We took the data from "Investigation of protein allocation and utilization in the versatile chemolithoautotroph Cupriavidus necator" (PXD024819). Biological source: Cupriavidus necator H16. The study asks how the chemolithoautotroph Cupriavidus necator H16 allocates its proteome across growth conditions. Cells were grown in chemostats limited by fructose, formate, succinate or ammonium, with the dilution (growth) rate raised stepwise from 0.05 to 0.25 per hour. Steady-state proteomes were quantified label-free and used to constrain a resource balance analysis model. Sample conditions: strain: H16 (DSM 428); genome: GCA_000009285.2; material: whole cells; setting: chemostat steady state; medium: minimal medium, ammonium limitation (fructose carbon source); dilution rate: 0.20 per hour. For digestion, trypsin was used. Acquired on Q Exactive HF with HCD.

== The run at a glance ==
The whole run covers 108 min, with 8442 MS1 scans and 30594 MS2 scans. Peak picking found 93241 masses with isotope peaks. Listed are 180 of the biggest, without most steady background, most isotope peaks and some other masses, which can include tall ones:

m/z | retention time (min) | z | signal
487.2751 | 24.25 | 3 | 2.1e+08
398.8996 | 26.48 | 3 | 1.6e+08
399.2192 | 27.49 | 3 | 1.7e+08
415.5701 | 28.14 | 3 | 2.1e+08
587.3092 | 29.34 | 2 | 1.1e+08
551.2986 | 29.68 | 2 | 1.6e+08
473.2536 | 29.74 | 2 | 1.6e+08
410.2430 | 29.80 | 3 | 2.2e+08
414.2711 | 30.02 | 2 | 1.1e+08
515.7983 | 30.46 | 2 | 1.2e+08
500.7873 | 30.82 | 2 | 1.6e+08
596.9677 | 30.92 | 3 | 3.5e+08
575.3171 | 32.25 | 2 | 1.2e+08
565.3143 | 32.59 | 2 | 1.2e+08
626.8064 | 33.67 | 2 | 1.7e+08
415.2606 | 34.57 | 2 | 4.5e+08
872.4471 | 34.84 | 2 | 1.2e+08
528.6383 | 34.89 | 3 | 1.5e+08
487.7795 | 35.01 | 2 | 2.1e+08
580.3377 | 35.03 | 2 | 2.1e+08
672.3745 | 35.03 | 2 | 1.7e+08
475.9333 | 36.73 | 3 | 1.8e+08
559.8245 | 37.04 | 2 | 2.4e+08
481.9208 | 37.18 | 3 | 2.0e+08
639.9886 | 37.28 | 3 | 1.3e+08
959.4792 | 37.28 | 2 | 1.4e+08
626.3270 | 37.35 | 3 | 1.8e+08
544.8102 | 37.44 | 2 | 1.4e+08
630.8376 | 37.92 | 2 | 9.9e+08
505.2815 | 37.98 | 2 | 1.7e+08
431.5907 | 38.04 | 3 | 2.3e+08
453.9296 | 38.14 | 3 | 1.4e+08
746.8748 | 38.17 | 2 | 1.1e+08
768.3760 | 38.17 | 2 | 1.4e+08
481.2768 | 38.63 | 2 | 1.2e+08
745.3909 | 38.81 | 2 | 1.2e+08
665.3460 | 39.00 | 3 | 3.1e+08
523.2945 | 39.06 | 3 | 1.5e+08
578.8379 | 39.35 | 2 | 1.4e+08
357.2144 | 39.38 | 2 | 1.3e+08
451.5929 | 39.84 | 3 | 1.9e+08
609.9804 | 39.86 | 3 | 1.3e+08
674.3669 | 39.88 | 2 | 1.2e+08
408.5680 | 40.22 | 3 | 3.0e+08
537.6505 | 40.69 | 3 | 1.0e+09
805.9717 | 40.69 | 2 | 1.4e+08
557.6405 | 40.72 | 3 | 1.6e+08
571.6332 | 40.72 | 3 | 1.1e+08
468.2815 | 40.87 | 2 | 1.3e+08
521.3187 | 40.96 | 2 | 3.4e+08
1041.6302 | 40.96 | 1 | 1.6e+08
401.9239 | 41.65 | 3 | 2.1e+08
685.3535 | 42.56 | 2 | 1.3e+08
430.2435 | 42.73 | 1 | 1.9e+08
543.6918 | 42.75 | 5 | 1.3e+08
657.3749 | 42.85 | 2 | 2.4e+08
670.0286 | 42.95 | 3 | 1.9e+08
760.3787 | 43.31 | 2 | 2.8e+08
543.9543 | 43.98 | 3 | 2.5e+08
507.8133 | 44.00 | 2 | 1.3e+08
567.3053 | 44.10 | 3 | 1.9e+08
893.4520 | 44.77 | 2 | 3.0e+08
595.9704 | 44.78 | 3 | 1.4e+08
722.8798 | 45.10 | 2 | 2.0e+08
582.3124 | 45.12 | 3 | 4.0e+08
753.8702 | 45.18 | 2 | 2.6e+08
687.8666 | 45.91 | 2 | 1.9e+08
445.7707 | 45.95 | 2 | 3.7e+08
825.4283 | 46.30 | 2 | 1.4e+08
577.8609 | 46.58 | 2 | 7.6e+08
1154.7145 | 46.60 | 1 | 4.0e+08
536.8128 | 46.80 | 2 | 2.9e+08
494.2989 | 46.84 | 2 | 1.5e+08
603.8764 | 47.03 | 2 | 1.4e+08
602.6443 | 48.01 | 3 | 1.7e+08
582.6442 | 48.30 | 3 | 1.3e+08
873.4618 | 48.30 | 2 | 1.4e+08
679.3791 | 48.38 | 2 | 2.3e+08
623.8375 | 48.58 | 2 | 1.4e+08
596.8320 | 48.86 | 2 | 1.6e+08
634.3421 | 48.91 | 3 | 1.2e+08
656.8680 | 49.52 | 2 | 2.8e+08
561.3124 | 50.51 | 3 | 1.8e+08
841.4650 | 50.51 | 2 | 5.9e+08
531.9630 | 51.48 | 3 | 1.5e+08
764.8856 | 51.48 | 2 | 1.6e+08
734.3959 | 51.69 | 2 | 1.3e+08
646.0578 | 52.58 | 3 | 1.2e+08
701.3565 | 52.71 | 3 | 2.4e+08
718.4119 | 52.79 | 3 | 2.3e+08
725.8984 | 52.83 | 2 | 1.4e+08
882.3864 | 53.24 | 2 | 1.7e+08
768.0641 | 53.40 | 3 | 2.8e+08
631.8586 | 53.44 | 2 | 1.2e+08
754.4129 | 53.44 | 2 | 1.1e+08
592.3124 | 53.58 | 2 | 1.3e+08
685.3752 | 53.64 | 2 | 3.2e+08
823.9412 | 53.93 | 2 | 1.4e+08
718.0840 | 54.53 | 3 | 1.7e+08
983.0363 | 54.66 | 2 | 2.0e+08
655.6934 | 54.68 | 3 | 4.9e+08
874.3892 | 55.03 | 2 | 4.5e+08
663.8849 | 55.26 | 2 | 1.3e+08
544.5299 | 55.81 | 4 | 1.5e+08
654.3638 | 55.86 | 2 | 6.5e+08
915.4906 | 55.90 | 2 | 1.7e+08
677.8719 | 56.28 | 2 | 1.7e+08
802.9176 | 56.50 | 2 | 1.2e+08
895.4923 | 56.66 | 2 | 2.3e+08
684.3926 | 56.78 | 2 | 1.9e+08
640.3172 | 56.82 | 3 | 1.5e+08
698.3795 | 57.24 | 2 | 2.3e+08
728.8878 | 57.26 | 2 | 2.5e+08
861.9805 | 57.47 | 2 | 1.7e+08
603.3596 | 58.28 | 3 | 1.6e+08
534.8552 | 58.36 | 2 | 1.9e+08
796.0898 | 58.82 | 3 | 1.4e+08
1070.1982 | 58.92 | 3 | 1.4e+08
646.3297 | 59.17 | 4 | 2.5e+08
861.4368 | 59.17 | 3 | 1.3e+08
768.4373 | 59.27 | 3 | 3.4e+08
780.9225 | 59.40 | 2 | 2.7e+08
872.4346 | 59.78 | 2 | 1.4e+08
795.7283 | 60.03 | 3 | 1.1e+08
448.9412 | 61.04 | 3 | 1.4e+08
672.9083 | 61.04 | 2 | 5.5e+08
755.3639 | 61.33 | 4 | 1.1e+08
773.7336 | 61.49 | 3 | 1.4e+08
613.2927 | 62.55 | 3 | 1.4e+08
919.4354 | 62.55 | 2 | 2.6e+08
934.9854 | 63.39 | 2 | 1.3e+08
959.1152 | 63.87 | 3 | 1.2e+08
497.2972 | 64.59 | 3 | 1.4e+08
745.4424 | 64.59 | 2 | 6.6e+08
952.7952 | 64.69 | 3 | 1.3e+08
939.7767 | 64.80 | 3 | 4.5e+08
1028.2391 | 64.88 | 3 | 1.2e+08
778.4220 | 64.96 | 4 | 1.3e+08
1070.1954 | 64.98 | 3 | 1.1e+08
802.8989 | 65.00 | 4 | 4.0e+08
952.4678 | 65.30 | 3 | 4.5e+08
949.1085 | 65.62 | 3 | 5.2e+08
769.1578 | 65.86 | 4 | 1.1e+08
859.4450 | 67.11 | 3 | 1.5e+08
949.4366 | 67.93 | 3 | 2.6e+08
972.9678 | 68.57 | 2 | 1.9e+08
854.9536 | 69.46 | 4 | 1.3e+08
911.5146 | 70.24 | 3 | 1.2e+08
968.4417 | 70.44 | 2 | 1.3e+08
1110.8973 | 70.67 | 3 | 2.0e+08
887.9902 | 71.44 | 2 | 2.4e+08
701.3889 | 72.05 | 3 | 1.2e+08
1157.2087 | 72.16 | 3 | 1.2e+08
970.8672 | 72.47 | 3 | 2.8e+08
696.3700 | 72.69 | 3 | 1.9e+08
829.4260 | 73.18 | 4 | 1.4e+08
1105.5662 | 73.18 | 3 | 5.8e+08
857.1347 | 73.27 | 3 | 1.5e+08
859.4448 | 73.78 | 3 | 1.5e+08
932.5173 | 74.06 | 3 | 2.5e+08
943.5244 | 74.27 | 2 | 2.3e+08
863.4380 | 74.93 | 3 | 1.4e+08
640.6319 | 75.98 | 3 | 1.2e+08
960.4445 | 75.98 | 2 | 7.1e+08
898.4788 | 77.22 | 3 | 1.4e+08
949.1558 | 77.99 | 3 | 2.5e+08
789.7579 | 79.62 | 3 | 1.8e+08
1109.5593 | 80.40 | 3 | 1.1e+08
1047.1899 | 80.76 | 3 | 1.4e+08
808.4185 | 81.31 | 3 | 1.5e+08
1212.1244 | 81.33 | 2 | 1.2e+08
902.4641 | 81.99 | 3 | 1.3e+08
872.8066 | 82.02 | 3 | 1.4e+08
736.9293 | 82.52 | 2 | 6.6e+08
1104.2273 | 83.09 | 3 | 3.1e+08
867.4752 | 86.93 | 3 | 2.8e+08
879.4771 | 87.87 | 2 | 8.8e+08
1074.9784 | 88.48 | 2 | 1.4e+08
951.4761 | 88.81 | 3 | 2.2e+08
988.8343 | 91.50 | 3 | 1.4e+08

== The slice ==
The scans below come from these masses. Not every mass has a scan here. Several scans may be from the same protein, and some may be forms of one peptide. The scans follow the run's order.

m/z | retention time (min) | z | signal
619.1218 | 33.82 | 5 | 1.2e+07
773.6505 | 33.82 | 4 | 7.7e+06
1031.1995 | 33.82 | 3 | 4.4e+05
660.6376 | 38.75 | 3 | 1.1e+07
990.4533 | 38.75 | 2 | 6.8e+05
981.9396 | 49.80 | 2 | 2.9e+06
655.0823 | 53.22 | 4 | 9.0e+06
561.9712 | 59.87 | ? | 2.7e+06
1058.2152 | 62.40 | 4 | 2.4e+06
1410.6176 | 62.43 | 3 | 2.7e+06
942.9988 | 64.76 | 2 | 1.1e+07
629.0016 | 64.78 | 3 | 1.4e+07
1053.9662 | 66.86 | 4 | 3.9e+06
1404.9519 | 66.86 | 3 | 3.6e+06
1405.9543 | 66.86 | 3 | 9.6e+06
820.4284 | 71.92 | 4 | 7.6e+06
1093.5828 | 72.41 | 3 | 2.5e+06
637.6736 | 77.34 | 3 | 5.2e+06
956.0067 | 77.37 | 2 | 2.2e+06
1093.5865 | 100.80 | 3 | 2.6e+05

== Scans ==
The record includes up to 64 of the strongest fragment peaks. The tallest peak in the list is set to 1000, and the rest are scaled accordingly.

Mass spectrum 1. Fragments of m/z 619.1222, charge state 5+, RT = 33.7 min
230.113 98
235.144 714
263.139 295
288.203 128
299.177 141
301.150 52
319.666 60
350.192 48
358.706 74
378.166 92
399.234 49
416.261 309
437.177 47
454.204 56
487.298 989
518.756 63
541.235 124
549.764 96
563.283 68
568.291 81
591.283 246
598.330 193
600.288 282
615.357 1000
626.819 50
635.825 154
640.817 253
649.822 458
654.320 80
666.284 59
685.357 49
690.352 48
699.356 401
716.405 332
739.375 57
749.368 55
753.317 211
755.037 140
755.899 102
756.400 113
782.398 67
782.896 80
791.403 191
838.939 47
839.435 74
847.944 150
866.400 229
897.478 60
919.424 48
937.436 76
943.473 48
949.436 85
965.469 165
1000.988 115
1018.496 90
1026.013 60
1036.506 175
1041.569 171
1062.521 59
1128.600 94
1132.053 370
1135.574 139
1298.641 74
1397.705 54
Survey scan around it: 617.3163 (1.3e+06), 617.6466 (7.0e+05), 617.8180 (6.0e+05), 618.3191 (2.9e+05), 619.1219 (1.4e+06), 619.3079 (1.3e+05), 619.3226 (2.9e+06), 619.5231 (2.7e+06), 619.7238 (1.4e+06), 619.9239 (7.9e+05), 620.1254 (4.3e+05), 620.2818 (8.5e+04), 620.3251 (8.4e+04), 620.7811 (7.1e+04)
Peptide call: YVDGKPHSVDTVVLSTQHSPDITQAQIR
Match probability: 99%
Other contenders: n/a
Protein: S-adenosylmethionine synthase (metK, Q0KF39)
Annotation: 230.113 [int TQ]; 235.144 [a2]; 263.139 [b2]; 288.203 [y2]; 301.150 [int DGK]; 350.192 [y6-NH3++]; 358.706 [y6++]; 378.166 [b3]; 399.234 [y3-NH3]; 416.261 [y3]; 437.177 [int HSPD]; 454.204 [int STQH]; 487.298 [y4]; 549.764 [b10++]; 563.283 [b5]; 591.283 [b11-H2O++]; 598.330 [y5-NH3]; 600.288 [b11++]; 615.357 [y5]; 640.817 [b12-H2O++]; 649.822 [b12++]; 690.352 [b13-H2O++]; 699.356 [b13++]; 716.405 [y6]; 739.375 [y13-NH3++]; 755.037 [b21+++]; 755.899 [b14++]; 756.400 [b14++ isotope]; 782.398 [y14-H2O++]; 782.896 [y14-NH3++]; 791.403 [y14++]; 838.939 [y15-H2O++]; 839.435 [y15-NH3++]; 847.944 [y15++]; 897.478 [y16++]; 1026.013 [b19++]; 1041.569 [y9]; 1128.600 [y10]; 1132.053 [b21++]; 1298.641 [b12]; 1397.705 [b13]

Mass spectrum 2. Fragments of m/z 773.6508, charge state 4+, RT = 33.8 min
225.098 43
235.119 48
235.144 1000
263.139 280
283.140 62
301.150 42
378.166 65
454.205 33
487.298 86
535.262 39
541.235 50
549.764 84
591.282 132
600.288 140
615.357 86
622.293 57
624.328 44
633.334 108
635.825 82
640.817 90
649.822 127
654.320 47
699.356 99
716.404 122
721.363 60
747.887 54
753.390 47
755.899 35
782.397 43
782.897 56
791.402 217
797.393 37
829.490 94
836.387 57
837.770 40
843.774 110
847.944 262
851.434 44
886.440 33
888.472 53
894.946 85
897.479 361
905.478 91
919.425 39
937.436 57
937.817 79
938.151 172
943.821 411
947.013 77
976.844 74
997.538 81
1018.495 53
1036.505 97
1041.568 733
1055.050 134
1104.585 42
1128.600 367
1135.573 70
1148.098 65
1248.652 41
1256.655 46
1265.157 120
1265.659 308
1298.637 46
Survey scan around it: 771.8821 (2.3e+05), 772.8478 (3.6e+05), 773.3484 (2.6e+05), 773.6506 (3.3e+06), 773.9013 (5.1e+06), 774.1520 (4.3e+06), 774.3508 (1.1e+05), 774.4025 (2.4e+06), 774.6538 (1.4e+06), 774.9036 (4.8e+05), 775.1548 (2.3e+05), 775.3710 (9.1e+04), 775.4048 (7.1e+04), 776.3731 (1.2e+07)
The same neutral mass as scan 1, at another charge and at about the same time. The peaks in common include scan 1's y4, y5, y6, y9, y10, y14++, y15++ and y16++.
Peptide call: YVDGKPHSVDTVVLSTQHSPDITQAQIR
Match probability: 99%
Other contenders: n/a
Protein: S-adenosylmethionine synthase (metK, Q0KF39)
Annotation: 225.098 [int HS]; 235.119 [int PH]; 235.144 [a2]; 263.139 [b2]; 301.150 [int DGK]; 378.166 [b3]; 454.205 [int STQH]; 487.298 [y4]; 549.764 [b10++]; 591.282 [b11-H2O++]; 600.288 [b11++]; 615.357 [y5]; 624.328 [y11-H2O++]; 633.334 [y11++]; 640.817 [b12-H2O++]; 649.822 [b12++]; 699.356 [b13++]; 716.404 [y6]; 747.887 [y13++]; 755.899 [b14++]; 782.397 [y14-H2O++]; 782.897 [y14-NH3++]; 791.402 [y14++]; 797.393 [b7]; 829.490 [y7]; 843.774 [y23+++]; 847.944 [y15++]; 888.472 [y16-H2O++]; 897.479 [y16++]; 905.478 [y25+++]; 943.821 [y26+++]; 947.013 [y17++]; 976.844 [y27+++]; 997.538 [y18++]; 1041.568 [y9]; 1055.050 [y19++]; 1104.585 [y20++]; 1128.600 [y10]; 1148.098 [y21++]; 1265.157 [y23++]; 1265.659 [y11]; 1298.637 [b12]

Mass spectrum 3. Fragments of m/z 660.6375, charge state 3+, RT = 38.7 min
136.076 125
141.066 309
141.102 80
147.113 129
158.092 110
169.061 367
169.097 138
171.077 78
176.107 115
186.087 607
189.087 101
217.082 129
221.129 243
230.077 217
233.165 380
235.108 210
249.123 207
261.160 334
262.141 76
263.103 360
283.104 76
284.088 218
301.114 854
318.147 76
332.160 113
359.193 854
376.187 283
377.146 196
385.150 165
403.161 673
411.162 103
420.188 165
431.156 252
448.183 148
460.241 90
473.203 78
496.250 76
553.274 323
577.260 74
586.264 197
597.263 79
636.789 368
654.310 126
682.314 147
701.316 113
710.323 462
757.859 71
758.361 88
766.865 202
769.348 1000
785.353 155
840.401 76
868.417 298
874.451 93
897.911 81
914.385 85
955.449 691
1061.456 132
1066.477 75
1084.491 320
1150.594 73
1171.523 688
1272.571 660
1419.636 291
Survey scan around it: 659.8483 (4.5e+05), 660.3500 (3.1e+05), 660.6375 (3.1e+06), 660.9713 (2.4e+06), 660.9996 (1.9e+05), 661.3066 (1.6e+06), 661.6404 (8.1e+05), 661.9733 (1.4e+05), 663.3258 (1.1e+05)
Peptide call: ANDFLFTSESVSEGHPDK
Match probability: 99%
Other contenders: n/a
Protein: S-adenosylmethionine synthase (metK, Q0KF39)
Annotation: 147.113 [y1]; 158.092 [a2]; 169.061 [b2-NH3]; 171.077 [int TS-H2O]; 186.087 [b2]; 189.087 [int TS]; 217.082 [int SE]; 221.129 [int FT-CO]; 230.077 [int ND]; 233.165 [int FL-CO]; 235.108 [int DF-CO]; 249.123 [int FT]; 261.160 [int FL]; 262.141 [y2]; 263.103 [int DF]; 283.104 [b3-H2O]; 284.088 [b3-NH3]; 301.114 [b3]; 359.193 [y3]; 376.187 [int DFL]; 377.146 [int NDF]; 411.162 [int SEGH]; 420.188 [a4]; 431.156 [b4-NH3]; 448.183 [b4]; 496.250 [y4]; 553.274 [y5]; 577.260 [y11-H2O++]; 586.264 [y11++]; 636.789 [y12++]; 682.314 [y6]; 701.316 [y13-H2O++]; 710.323 [y13++]; 757.859 [y14-H2O++]; 758.361 [y14-H2O++ isotope]; 766.865 [y14++]; 769.348 [y7]; 840.401 [y15++]; 868.417 [y8]; 897.911 [y16++]; 955.449 [y9]; 1066.477 [y10-H2O]; 1084.491 [y10]; 1171.523 [y11]; 1272.571 [y12]; 1419.636 [y13]

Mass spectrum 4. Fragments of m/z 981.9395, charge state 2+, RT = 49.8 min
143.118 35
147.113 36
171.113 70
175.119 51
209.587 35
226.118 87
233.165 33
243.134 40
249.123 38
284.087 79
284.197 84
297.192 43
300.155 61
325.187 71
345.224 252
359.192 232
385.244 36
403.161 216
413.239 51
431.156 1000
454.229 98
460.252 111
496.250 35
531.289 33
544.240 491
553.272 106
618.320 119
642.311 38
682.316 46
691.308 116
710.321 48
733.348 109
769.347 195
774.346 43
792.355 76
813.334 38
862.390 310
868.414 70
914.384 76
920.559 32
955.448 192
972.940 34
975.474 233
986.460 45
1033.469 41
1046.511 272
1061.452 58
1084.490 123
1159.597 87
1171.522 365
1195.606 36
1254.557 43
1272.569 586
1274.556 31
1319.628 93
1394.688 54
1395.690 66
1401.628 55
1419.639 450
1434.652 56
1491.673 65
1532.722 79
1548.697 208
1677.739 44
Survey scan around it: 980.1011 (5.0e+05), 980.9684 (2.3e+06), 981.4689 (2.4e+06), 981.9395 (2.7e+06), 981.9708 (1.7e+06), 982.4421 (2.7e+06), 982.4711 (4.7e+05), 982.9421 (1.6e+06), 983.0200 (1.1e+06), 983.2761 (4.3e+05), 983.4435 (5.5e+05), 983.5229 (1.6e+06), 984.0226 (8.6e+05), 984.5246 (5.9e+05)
Relative to scan 3, the neutral mass is about 17.03 Da lighter. Recurring here: scan 3's y7, y8, y9, y10, y11, y12, y13 and y13++. Shifted by that mass: scan 3's b3 to 284.087, b4 to 431.156.
Peptide call: AN[Ammonia-loss]DFLFTSESVSEGHPDK
Match probability: 70%
Other contenders: n/a
Protein: S-adenosylmethionine synthase (metK, Q0KF39), if the peptide is right
Annotation: 147.113 [y1]; 249.123 [int FT]; 284.087 [b3]; 359.192 [y3]; 403.161 [a4]; 431.156 [b4]; 496.250 [y4]; 544.240 [b5]; 553.272 [y5]; 682.316 [y6]; 691.308 [b6]; 710.321 [y13++]; 769.347 [y7]; 774.346 [b7-H2O]; 792.355 [b7]; 868.414 [y8]; 955.448 [y9]; 972.940 [precursor-H2O++]; 1084.490 [y10]; 1171.522 [y11]; 1254.557 [y12-H2O]; 1272.569 [y12]; 1401.628 [y13-H2O]; 1419.639 [y13]; 1532.722 [y14]

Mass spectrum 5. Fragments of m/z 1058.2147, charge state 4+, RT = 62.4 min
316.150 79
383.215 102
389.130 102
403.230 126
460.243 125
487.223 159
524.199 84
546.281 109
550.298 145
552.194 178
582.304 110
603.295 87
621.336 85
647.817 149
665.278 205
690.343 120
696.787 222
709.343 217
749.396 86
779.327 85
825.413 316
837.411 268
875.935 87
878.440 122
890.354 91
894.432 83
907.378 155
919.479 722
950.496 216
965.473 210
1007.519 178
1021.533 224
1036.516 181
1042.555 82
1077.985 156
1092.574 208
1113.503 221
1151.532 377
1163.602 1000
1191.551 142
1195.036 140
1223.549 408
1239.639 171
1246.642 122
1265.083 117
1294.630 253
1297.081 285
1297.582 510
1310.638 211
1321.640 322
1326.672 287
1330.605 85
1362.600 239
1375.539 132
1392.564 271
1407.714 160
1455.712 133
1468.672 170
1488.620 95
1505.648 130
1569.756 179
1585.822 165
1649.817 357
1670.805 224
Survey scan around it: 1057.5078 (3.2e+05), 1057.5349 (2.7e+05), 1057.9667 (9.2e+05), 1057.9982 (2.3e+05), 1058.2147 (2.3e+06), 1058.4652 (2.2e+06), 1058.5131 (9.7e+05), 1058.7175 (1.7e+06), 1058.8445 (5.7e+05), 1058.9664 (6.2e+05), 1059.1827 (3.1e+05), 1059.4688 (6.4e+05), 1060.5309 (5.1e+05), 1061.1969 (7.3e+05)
Peptide call: ASDDYLNQGAGDQGLMFGYAC[Carbamidomethyl]DETPELM[Oxidation]PFPIYYAHR picked at isotope +1
Match probability: 95%
Other contenders: n/a
Protein: S-adenosylmethionine synthase (metK, Q0KF39)
Annotation: 383.215 [y3]; 389.130 [b4]; 460.243 [y7++]; 487.223 [int PELM[Oxidation]]; 524.199 [a5]; 546.281 [y4]; 552.194 [b5]; 582.304 [y9++]; 665.278 [b6]; 709.343 [y5]; 779.327 [b7]; 825.413 [y13++]; 875.935 [y14++]; 890.354 [b8-NH3]; 907.378 [b8]; 919.479 [y7]; 1077.985 [y17++]; 1113.503 [y18++]; 1163.602 [y9]; 1191.551 [y20-CH4SO++]; 1195.036 [y19++]; 1223.549 [y20++]; 1246.642 [y10-CH4SO]; 1265.083 [y21-CH4SO++]; 1297.081 [y21++]; 1297.582 [y21++ isotope]; 1310.638 [y10]; 1330.605 [y22-CH4SO++]; 1362.600 [y22++]; 1375.539 [b14-NH3]; 1392.564 [b14]; 1488.620 [b15-NH3]; 1505.648 [b15]; 1585.822 [y13-CH4SO]; 1649.817 [y13]

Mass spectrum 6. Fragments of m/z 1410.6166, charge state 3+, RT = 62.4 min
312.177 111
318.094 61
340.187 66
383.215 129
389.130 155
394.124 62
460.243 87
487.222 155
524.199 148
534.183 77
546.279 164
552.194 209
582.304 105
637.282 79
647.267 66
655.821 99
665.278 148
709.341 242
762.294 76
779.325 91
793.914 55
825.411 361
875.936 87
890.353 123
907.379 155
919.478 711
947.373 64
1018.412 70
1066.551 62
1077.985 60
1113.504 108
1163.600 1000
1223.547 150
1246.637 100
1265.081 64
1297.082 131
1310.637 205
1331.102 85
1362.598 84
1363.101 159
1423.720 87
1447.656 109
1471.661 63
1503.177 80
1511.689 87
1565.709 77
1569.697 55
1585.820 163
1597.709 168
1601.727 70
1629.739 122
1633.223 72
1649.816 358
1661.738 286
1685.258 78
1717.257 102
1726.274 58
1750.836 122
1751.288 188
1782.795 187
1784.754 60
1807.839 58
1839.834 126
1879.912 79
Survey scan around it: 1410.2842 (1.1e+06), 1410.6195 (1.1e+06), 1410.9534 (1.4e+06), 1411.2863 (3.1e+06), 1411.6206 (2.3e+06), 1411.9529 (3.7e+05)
Peptide call: ASDDYLNQGAGDQGLMFGYAC[Carbamidomethyl]DETPELM[Oxidation]PFPIYYAHR picked at isotope +1
Match probability: 99%
Other contenders: n/a
Protein: S-adenosylmethionine synthase (metK, Q0KF39)
Annotation: 312.177 [y2]; 318.094 [int SDD]; 340.187 [int PEL]; 383.215 [y3]; 389.130 [b4]; 394.124 [int DDY]; 460.243 [y7++]; 487.222 [int PELM[Oxidation]]; 524.199 [a5]; 534.183 [b5-H2O]; 546.279 [y4]; 552.194 [b5]; 582.304 [y9++]; 637.282 [a6]; 647.267 [b6-H2O]; 655.821 [y10++]; 665.278 [b6]; 709.341 [y5]; 762.294 [b7-NH3]; 779.325 [b7]; 825.411 [y13++]; 875.936 [y14++]; 890.353 [b8-NH3]; 907.379 [b8]; 919.478 [y7]; 947.373 [b9-NH3]; 1018.412 [b10-NH3]; 1066.551 [y8]; 1077.985 [y17++]; 1113.504 [y18++]; 1163.600 [y9]; 1223.547 [y20++]; 1246.637 [y10-CH4SO]; 1265.081 [y21-CH4SO++]; 1297.082 [y21++]; 1310.637 [y10]; 1362.598 [y22++]; 1363.101 [y22++ isotope]; 1423.720 [y11]; 1447.656 [y24++]; 1503.177 [y25-NH3++]; 1511.689 [y25++]; 1565.709 [y27-CH4SO++]; 1585.820 [y13-CH4SO]; 1597.709 [y27++]; 1629.739 [y29-CH4SO++]; 1633.223 [y28++]; 1649.816 [y13]; 1661.738 [y29++]; 1717.257 [y30-NH3++]; 1782.795 [y31++]; 1879.912 [y15]

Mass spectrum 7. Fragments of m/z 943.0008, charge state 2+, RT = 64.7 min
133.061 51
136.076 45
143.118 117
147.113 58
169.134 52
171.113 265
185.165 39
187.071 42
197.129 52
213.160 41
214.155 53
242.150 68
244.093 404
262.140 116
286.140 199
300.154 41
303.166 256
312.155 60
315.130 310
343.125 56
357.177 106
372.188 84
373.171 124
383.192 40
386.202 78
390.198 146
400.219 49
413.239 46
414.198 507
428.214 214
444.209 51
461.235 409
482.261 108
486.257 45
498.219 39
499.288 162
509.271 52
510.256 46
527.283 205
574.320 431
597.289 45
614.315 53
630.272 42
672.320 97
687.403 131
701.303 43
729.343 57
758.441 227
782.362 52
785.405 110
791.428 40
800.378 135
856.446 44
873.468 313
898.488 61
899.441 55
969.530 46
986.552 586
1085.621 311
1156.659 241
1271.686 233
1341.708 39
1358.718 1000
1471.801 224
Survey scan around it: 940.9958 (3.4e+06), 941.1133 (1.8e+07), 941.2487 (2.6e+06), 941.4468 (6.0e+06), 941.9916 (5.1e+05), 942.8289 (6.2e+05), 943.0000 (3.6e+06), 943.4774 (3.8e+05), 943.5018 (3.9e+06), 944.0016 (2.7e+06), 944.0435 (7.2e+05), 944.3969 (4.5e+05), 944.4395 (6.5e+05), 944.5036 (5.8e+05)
Peptide call: VADQISDAVLDAILAQDK
Match probability: 99%
Other contenders: n/a
Protein: S-adenosylmethionine synthase (metK, Q0KF39)
Annotation: 143.118 [a2]; 147.113 [y1]; 171.113 [b2]; 185.165 [int VL-CO]; 187.071 [int AD]; 213.160 [int VL]; 214.155 [int QI-CO]; 242.150 [int QI]; 244.093 [int DQ]; 262.140 [y2]; 286.140 [b3]; 300.154 [int LDA]; 315.130 [int ADQ]; 357.177 [int DQI]; 372.188 [y3-H2O]; 373.171 [y3-NH3]; 386.202 [a4]; 390.198 [y3]; 413.239 [int LDAI]; 414.198 [b4]; 428.214 [int ADQI]; 444.209 [y4-NH3]; 461.235 [y4]; 499.288 [a5]; 509.271 [b5-H2O]; 510.256 [b5-NH3]; 527.283 [b5]; 574.320 [y5]; 597.289 [b6-NH3]; 614.315 [b6]; 687.403 [y6]; 729.343 [b7]; 758.441 [y7]; 782.362 [b8-H2O]; 791.428 [y15-H2O++]; 800.378 [b8]; 856.446 [y8-NH3]; 873.468 [y8]; 899.441 [b9]; 969.530 [y9-NH3]; 986.552 [y9]; 1085.621 [y10]; 1156.659 [y11]; 1271.686 [y12]; 1358.718 [y13]; 1471.801 [y14]

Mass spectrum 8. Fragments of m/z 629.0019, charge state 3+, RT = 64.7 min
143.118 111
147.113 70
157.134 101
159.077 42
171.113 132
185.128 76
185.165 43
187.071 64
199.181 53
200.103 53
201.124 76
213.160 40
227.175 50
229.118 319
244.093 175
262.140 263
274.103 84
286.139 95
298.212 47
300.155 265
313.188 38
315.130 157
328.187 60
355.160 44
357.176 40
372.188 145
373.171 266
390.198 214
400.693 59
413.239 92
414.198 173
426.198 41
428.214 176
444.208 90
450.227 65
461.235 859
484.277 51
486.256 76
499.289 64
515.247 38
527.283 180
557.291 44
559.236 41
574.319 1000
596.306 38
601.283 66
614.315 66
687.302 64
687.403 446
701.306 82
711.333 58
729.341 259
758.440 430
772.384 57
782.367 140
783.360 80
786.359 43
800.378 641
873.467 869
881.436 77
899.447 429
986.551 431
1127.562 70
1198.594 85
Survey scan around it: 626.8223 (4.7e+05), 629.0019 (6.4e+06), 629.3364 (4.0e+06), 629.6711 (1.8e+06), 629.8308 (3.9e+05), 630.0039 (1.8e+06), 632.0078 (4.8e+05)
The same neutral mass as scan 7, at another charge and at about the same time. Shared peaks include that scan's y2, y3, y4, y5, y6, y7, y8 and y9.
Peptide call: VADQISDAVLDAILAQDK
Match probability: 99%
Other contenders: n/a
Protein: S-adenosylmethionine synthase (metK, Q0KF39)
Annotation: 143.118 [a2]; 147.113 [y1]; 157.134 [int AI-CO]; 159.077 [int AD-CO]; 171.113 [b2]; 185.128 [int AI]; 185.165 [int VL-CO]; 187.071 [int AD]; 199.181 [int IL-CO]; 200.103 [int AQ]; 201.124 [int IS]; 213.160 [int VL]; 227.175 [int IL]; 229.118 [int LD]; 244.093 [int DQ]; 262.140 [y2]; 274.103 [int SDA]; 286.139 [b3]; 298.212 [int AIL]; 300.155 [int LDA]; 313.188 [int LAQ]; 315.130 [int ADQ]; 328.187 [int VLD]; 357.176 [int DQI]; 372.188 [y3-H2O]; 373.171 [y3-NH3]; 390.198 [y3]; 413.239 [int LDAI]; 414.198 [b4]; 428.214 [int ADQI]; 444.208 [y4-NH3]; 461.235 [y4]; 499.289 [a5]; 527.283 [b5]; 557.291 [y5-NH3]; 574.319 [y5]; 596.306 [b6-H2O]; 614.315 [b6]; 687.403 [y6]; 711.333 [b7-H2O]; 729.341 [b7]; 758.440 [y7]; 772.384 [a8]; 782.367 [b8-H2O]; 800.378 [b8]; 873.467 [y8]; 881.436 [b9-H2O]; 899.447 [b9]; 986.551 [y9]; 1127.562 [b11]; 1198.594 [b12]

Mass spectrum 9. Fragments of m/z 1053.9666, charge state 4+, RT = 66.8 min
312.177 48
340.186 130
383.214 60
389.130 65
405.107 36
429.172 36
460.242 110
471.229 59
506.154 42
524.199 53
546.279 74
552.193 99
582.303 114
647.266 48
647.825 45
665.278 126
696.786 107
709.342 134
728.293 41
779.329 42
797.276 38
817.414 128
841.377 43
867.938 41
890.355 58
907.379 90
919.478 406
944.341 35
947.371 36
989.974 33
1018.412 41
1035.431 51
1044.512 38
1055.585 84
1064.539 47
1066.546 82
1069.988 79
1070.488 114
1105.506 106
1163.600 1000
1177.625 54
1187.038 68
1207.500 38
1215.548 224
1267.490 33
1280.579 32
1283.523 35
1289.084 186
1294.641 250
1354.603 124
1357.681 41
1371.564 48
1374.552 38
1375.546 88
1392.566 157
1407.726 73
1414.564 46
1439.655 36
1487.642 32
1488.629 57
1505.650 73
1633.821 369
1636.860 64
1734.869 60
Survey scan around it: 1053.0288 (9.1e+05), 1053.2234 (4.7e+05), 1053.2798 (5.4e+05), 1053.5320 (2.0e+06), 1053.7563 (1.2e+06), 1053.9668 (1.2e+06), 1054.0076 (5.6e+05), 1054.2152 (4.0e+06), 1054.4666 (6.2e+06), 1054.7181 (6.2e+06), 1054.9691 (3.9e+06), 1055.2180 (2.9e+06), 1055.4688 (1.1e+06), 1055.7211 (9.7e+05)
Peptide call: ASDDYLNQGAGDQGLMFGYAC[Carbamidomethyl]DETPELMPFPIYYAHR
Match probability: 99%
Other contenders: n/a
Protein: S-adenosylmethionine synthase (metK, Q0KF39)
Annotation: 312.177 [y2]; 340.186 [int PEL]; 383.214 [y3]; 389.130 [b4]; 405.107 [int C[Carbamidomethyl]DE]; 460.242 [y7++]; 471.229 [int PELM]; 506.154 [int C[Carbamidomethyl]DET]; 524.199 [a5]; 546.279 [y4]; 552.193 [b5]; 582.303 [y9++]; 647.266 [b6-H2O]; 647.825 [y10++]; 665.278 [b6]; 709.342 [y5]; 817.414 [y13++]; 867.938 [y14++]; 890.355 [b8-NH3]; 907.379 [b8]; 919.478 [y7]; 947.371 [b9-NH3]; 989.974 [y16++]; 1018.412 [b10-NH3]; 1035.431 [b10]; 1066.546 [y8]; 1069.988 [y17++]; 1070.488 [y17++ isotope]; 1105.506 [y18++]; 1163.600 [y9]; 1187.038 [y19++]; 1215.548 [y20++]; 1280.579 [y21-NH3++]; 1289.084 [y21++]; 1294.641 [y10]; 1354.603 [y22++]; 1374.552 [b14-H2O]; 1375.546 [b14-NH3]; 1392.566 [b14]; 1407.726 [y11]; 1439.655 [y24++]; 1487.642 [b15-H2O]; 1488.629 [b15-NH3]; 1505.650 [b15]; 1633.821 [y13]; 1734.869 [y14]

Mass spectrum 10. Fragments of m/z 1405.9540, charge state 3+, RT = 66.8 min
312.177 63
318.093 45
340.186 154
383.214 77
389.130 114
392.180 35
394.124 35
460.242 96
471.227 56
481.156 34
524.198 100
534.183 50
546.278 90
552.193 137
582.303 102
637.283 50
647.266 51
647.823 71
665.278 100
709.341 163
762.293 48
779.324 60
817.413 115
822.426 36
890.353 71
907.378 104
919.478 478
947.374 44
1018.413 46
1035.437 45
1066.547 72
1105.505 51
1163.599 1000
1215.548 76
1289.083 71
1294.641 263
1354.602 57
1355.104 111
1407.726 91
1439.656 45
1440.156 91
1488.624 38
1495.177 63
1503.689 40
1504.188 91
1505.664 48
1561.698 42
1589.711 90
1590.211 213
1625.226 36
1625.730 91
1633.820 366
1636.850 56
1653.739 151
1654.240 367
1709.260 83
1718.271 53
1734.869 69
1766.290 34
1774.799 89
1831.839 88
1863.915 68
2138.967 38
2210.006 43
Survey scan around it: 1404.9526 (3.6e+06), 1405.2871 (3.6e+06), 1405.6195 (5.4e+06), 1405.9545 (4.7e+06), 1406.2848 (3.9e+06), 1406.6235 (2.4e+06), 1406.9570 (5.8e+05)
Peptide call: ASDDYLNQGAGDQGLMFGYAC[Carbamidomethyl]DETPELMPFPIYYAHR picked at isotope +3
Match probability: 98%
Other contenders: n/a
Protein: S-adenosylmethionine synthase (metK, Q0KF39)
Annotation: 312.177 [y2]; 318.093 [int SDD]; 340.186 [int PEL]; 383.214 [y3]; 389.130 [b4]; 392.180 [int DYL]; 394.124 [int DDY]; 460.242 [y7++]; 471.227 [int PELM]; 481.156 [int SDDY]; 524.198 [a5]; 534.183 [b5-H2O]; 546.278 [y4]; 552.193 [b5]; 582.303 [y9++]; 637.283 [a6]; 647.266 [b6-H2O]; 647.823 [y10++]; 665.278 [b6]; 709.341 [y5]; 762.293 [b7-NH3]; 779.324 [b7]; 817.413 [y13++]; 822.426 [y6]; 890.353 [b8-NH3]; 907.378 [b8]; 919.478 [y7]; 947.374 [b9-NH3]; 1018.413 [b10-NH3]; 1035.437 [b10]; 1066.547 [y8]; 1105.505 [y18++]; 1163.599 [y9]; 1215.548 [y20++]; 1289.083 [y21++]; 1294.641 [y10]; 1354.602 [y22++]; 1355.104 [y22++ isotope]; 1407.726 [y11]; 1439.656 [y24++]; 1440.156 [y24++ isotope]; 1488.624 [b15-NH3]; 1495.177 [y25-NH3++]; 1503.689 [y25++]; 1504.188 [y25++ isotope]; 1589.711 [y27++]; 1590.211 [y27++ isotope]; 1625.226 [y28++]; 1625.730 [y28++ isotope]; 1633.820 [y13]; 1653.739 [y29++]; 1654.240 [y29++ isotope]; 1709.260 [y30-NH3++]; 1734.869 [y14]; 1766.290 [y31-NH3++]; 1774.799 [y31++]; 1863.915 [y15]; 2138.967 [y17]; 2210.006 [y18]

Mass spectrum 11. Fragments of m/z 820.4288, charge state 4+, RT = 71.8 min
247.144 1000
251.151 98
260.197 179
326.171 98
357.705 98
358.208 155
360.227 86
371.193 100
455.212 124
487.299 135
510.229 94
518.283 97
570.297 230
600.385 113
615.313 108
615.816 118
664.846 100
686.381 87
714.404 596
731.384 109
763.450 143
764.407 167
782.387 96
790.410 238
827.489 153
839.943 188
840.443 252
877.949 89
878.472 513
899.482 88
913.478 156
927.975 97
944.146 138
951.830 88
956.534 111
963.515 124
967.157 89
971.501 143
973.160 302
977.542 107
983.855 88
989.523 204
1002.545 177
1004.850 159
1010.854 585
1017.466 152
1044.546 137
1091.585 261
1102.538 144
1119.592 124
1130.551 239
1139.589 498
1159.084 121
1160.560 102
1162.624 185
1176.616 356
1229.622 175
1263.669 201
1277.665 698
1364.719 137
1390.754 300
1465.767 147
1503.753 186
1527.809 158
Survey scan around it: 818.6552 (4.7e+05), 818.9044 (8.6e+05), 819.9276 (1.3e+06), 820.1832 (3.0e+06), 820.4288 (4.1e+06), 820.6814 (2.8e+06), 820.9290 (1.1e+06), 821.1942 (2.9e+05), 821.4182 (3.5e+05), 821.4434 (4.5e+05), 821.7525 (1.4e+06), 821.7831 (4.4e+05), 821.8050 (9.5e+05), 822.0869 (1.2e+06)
Peptide call: VAAETLC[Carbamidomethyl]NTGLVVLAGEITTTANVDYIQIAR picked at isotope +2
Match probability: 90%
Other contenders: n/a
Protein: S-adenosylmethionine synthase (metK, Q0KF39)
Annotation: 371.193 [b4]; 487.299 [y4]; 600.385 [y5]; 763.450 [y6]; 878.472 [y7]; 977.542 [y8]; 1017.466 [b10]; 1091.585 [y9]; 1130.551 [b11]; 1162.624 [y10]; 1229.622 [b12]; 1263.669 [y11]; 1364.719 [y12]; 1465.767 [y13]

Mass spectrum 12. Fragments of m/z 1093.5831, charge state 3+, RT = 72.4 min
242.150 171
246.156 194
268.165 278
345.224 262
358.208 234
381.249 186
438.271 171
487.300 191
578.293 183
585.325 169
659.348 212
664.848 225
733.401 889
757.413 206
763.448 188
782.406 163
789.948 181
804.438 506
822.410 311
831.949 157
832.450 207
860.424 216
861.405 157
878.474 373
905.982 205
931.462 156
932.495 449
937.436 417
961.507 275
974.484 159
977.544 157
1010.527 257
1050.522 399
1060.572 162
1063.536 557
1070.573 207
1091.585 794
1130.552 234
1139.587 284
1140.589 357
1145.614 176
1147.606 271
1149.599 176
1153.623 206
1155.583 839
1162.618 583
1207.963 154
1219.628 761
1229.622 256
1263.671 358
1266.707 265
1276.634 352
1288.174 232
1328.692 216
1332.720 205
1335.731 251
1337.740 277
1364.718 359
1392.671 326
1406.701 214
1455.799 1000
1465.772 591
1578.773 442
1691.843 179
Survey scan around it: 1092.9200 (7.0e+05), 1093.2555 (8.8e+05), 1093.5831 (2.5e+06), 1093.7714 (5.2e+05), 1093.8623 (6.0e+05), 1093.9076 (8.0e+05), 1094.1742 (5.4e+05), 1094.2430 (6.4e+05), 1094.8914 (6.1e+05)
Peptide call: VAAETLC[Carbamidomethyl]NTGLVVLAGEITTTANVDYIQIAR picked at isotope +2
Match probability: 99%
Other contenders: n/a
Protein: S-adenosylmethionine synthase (metK, Q0KF39)
Annotation: 242.150 [b3]; 246.156 [y2]; 487.300 [y4]; 585.325 [b6]; 763.448 [y6]; 878.474 [y7]; 977.544 [y8]; 1091.585 [y9]; 1130.552 [b11]; 1162.618 [y10]; 1229.622 [b12]; 1263.671 [y11]; 1328.692 [b13]; 1364.718 [y12]; 1465.772 [y13]

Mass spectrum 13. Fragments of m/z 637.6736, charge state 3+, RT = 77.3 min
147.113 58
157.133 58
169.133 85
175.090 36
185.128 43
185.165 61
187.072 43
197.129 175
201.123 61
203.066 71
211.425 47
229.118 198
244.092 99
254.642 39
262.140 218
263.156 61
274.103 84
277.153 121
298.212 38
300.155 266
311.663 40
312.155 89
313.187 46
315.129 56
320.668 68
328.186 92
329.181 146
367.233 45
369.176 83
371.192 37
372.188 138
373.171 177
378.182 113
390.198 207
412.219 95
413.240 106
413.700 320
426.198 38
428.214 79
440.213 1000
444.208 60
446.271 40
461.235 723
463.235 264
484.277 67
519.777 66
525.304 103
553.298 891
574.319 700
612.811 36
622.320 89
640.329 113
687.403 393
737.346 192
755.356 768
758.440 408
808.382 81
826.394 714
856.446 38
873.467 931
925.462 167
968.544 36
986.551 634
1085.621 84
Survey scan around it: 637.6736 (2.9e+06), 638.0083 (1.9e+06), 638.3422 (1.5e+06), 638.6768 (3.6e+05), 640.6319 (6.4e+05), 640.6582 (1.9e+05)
Relative to scan 7, the neutral mass is about 26.01 Da heavier. Recurring here: scan 7's y3, y4, y5, y6, y7, y8, y9 and y10. Shifted by that mass: scan 7's b2 to 197.129, b3 to 312.155, b4 to 440.213, b5 to 553.298, b6 to 640.329.
Peptide call: [Delta:H(2)C(2)]-VADQISDAVLDAILAQDK
Match probability: 85%
Other contenders: n/a
Protein: S-adenosylmethionine synthase (metK, Q0KF39)
Annotation: 147.113 [y1]; 157.133 [int AI-CO]; 169.133 [a2]; 185.128 [int AI]; 187.072 [int AD]; 197.129 [b2]; 201.123 [int IS]; 203.066 [int SD]; 229.118 [int LD]; 244.092 [int DQ]; 262.140 [y2]; 274.103 [int SDA]; 298.212 [int AIL]; 300.155 [int LDA]; 312.155 [b3]; 313.187 [int LAQ]; 315.129 [int ADQ]; 328.186 [int VLD]; 329.181 [int QIS]; 372.188 [y3-H2O]; 373.171 [y3-NH3]; 390.198 [y3]; 412.219 [a4]; 413.240 [int LDAI]; 428.214 [int ADQI]; 440.213 [b4]; 444.208 [y4-NH3]; 461.235 [y4]; 525.304 [a5]; 553.298 [b5]; 574.319 [y5]; 622.320 [b6-H2O]; 640.329 [b6]; 687.403 [y6]; 737.346 [b7-H2O]; 755.356 [b7]; 758.440 [y7]; 808.382 [b8-H2O]; 826.394 [b8]; 856.446 [y8-NH3]; 873.467 [y8]; 925.462 [b9]; 968.544 [y9-H2O]; 986.551 [y9]; 1085.621 [y10]

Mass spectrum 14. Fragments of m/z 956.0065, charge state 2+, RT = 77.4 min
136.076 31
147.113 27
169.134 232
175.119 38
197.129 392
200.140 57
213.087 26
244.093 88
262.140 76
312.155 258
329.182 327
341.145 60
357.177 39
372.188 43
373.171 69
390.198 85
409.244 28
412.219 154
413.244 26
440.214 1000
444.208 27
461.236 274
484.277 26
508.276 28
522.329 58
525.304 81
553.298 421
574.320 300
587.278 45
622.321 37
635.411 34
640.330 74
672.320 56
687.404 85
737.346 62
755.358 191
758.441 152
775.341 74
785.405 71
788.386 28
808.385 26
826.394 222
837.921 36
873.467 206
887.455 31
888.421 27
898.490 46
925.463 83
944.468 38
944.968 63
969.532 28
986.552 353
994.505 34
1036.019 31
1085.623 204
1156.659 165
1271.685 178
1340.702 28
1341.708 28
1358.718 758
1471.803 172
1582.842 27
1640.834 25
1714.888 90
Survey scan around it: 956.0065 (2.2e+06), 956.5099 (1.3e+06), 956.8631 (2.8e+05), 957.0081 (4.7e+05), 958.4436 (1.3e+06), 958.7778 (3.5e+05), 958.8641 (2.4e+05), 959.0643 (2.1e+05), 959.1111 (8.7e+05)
The same neutral mass as scan 13, in a different charge state and at about the same time. The peaks in common include that scan's y3, y4, y5, y6, y7, y8, y9 and y10.
Peptide call: [Delta:H(2)C(2)]-VADQISDAVLDAILAQDK
Match probability: 90%
Other contenders: n/a
Protein: S-adenosylmethionine synthase (metK, Q0KF39)
Annotation: 147.113 [y1]; 169.134 [a2]; 197.129 [b2]; 244.093 [int DQ]; 262.140 [y2]; 312.155 [b3]; 329.182 [int QIS]; 357.177 [int DQI]; 372.188 [y3-H2O]; 373.171 [y3-NH3]; 390.198 [y3]; 412.219 [a4]; 440.214 [b4]; 444.208 [y4-NH3]; 461.236 [y4]; 525.304 [a5]; 553.298 [b5]; 574.320 [y5]; 622.321 [b6-H2O]; 640.330 [b6]; 687.404 [y6]; 737.346 [b7-H2O]; 755.358 [b7]; 758.441 [y7]; 808.385 [b8-H2O]; 826.394 [b8]; 873.467 [y8]; 925.463 [b9]; 969.532 [y9-NH3]; 986.552 [y9]; 1085.623 [y10]; 1156.659 [y11]; 1271.685 [y12]; 1340.702 [y13-H2O]; 1341.708 [y13-H2O isotope]; 1358.718 [y13]; 1471.803 [y14]; 1582.842 [y15-NH3]; 1714.888 [y16]

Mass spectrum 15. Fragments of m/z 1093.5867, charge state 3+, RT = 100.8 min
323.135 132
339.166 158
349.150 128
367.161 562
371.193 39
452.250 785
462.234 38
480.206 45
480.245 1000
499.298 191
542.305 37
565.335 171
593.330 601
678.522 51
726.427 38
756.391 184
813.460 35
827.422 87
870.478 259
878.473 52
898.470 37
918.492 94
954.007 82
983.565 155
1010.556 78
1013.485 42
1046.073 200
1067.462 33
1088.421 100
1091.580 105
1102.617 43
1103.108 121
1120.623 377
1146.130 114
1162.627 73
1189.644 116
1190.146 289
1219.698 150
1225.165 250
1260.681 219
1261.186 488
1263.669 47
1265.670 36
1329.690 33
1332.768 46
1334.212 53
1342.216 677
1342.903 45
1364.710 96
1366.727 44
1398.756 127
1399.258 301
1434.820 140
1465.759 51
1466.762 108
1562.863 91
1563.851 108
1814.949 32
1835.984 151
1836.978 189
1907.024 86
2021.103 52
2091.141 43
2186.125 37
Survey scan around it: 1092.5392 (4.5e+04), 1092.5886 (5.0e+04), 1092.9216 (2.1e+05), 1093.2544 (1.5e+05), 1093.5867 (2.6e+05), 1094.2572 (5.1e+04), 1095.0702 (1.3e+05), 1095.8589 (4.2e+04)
Peptide call: VAAETLC[Carbamidomethyl]NTGLVVLAGEITTTANVDYIQIAR picked at isotope +2
Match probability: 50%
Other contenders: VAAETLC[Carbamidomethyl]N[Deamidated]TGLVVLAGEITTTANVDYIQIAR picked at isotope +1 [10%]
Protein: S-adenosylmethionine synthase (metK, Q0KF39), if the peptide is right
Annotation for the first candidate: 371.193 [b4]; 878.473 [y7]; 918.492 [y17++]; 1091.580 [y9]; 1162.627 [y10]; 1263.669 [y11]; 1364.710 [y12]; 1465.759 [y13]; 1466.762 [y13 isotope]; 1835.984 [y17]; 1836.978 [y17 isotope]; 2186.125 [b22]

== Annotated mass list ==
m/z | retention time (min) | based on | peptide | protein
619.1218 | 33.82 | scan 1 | YVDGKPHSVDTVVLSTQHSPDITQAQIR | metK
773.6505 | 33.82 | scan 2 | YVDGKPHSVDTVVLSTQHSPDITQAQIR | metK
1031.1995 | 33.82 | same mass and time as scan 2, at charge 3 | YVDGKPHSVDTVVLSTQHSPDITQAQIR | metK
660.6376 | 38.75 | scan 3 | ANDFLFTSESVSEGHPDK | metK
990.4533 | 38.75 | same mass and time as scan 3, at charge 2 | ANDFLFTSESVSEGHPDK | metK
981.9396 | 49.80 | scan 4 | AN[Ammonia-loss]DFLFTSESVSEGHPDK (uncertain) | metK, if the peptide is right
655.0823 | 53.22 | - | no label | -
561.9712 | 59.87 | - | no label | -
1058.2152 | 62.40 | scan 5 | ASDDYLNQGAGDQGLMFGYAC[Carbamidomethyl]DETPELM[Oxidation]PFPIYYAHR picked at isotope +1 | metK
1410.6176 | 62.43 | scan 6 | ASDDYLNQGAGDQGLMFGYAC[Carbamidomethyl]DETPELM[Oxidation]PFPIYYAHR picked at isotope +1 | metK
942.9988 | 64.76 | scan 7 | VADQISDAVLDAILAQDK | metK
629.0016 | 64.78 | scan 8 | VADQISDAVLDAILAQDK | metK
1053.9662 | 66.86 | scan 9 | ASDDYLNQGAGDQGLMFGYAC[Carbamidomethyl]DETPELMPFPIYYAHR | metK
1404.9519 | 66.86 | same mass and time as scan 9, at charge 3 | ASDDYLNQGAGDQGLMFGYAC[Carbamidomethyl]DETPELMPFPIYYAHR | metK
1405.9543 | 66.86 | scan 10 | ASDDYLNQGAGDQGLMFGYAC[Carbamidomethyl]DETPELMPFPIYYAHR picked at isotope +3 | metK
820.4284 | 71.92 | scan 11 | VAAETLC[Carbamidomethyl]NTGLVVLAGEITTTANVDYIQIAR picked at isotope +2 | metK
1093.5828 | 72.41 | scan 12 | VAAETLC[Carbamidomethyl]NTGLVVLAGEITTTANVDYIQIAR picked at isotope +2 | metK
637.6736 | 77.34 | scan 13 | [Delta:H(2)C(2)]-VADQISDAVLDAILAQDK | metK
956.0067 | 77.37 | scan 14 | [Delta:H(2)C(2)]-VADQISDAVLDAILAQDK | metK
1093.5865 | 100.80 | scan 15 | VAAETLC[Carbamidomethyl]NTGLVVLAGEITTTANVDYIQIAR picked at isotope +2 (only a guess) | metK, if the peptide is right

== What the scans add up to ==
- Scans 1, 2, 3, 5, 6, 7, 8, 9, 10, 11, 12, 13 and 14: 5 peptides of S-adenosylmethionine synthase (metK, Q0KF39). These scans cover residues 2-37, 41-71, 111-147 and 176-203 of its 387 residues. Scans 4 and 15 may belong here too.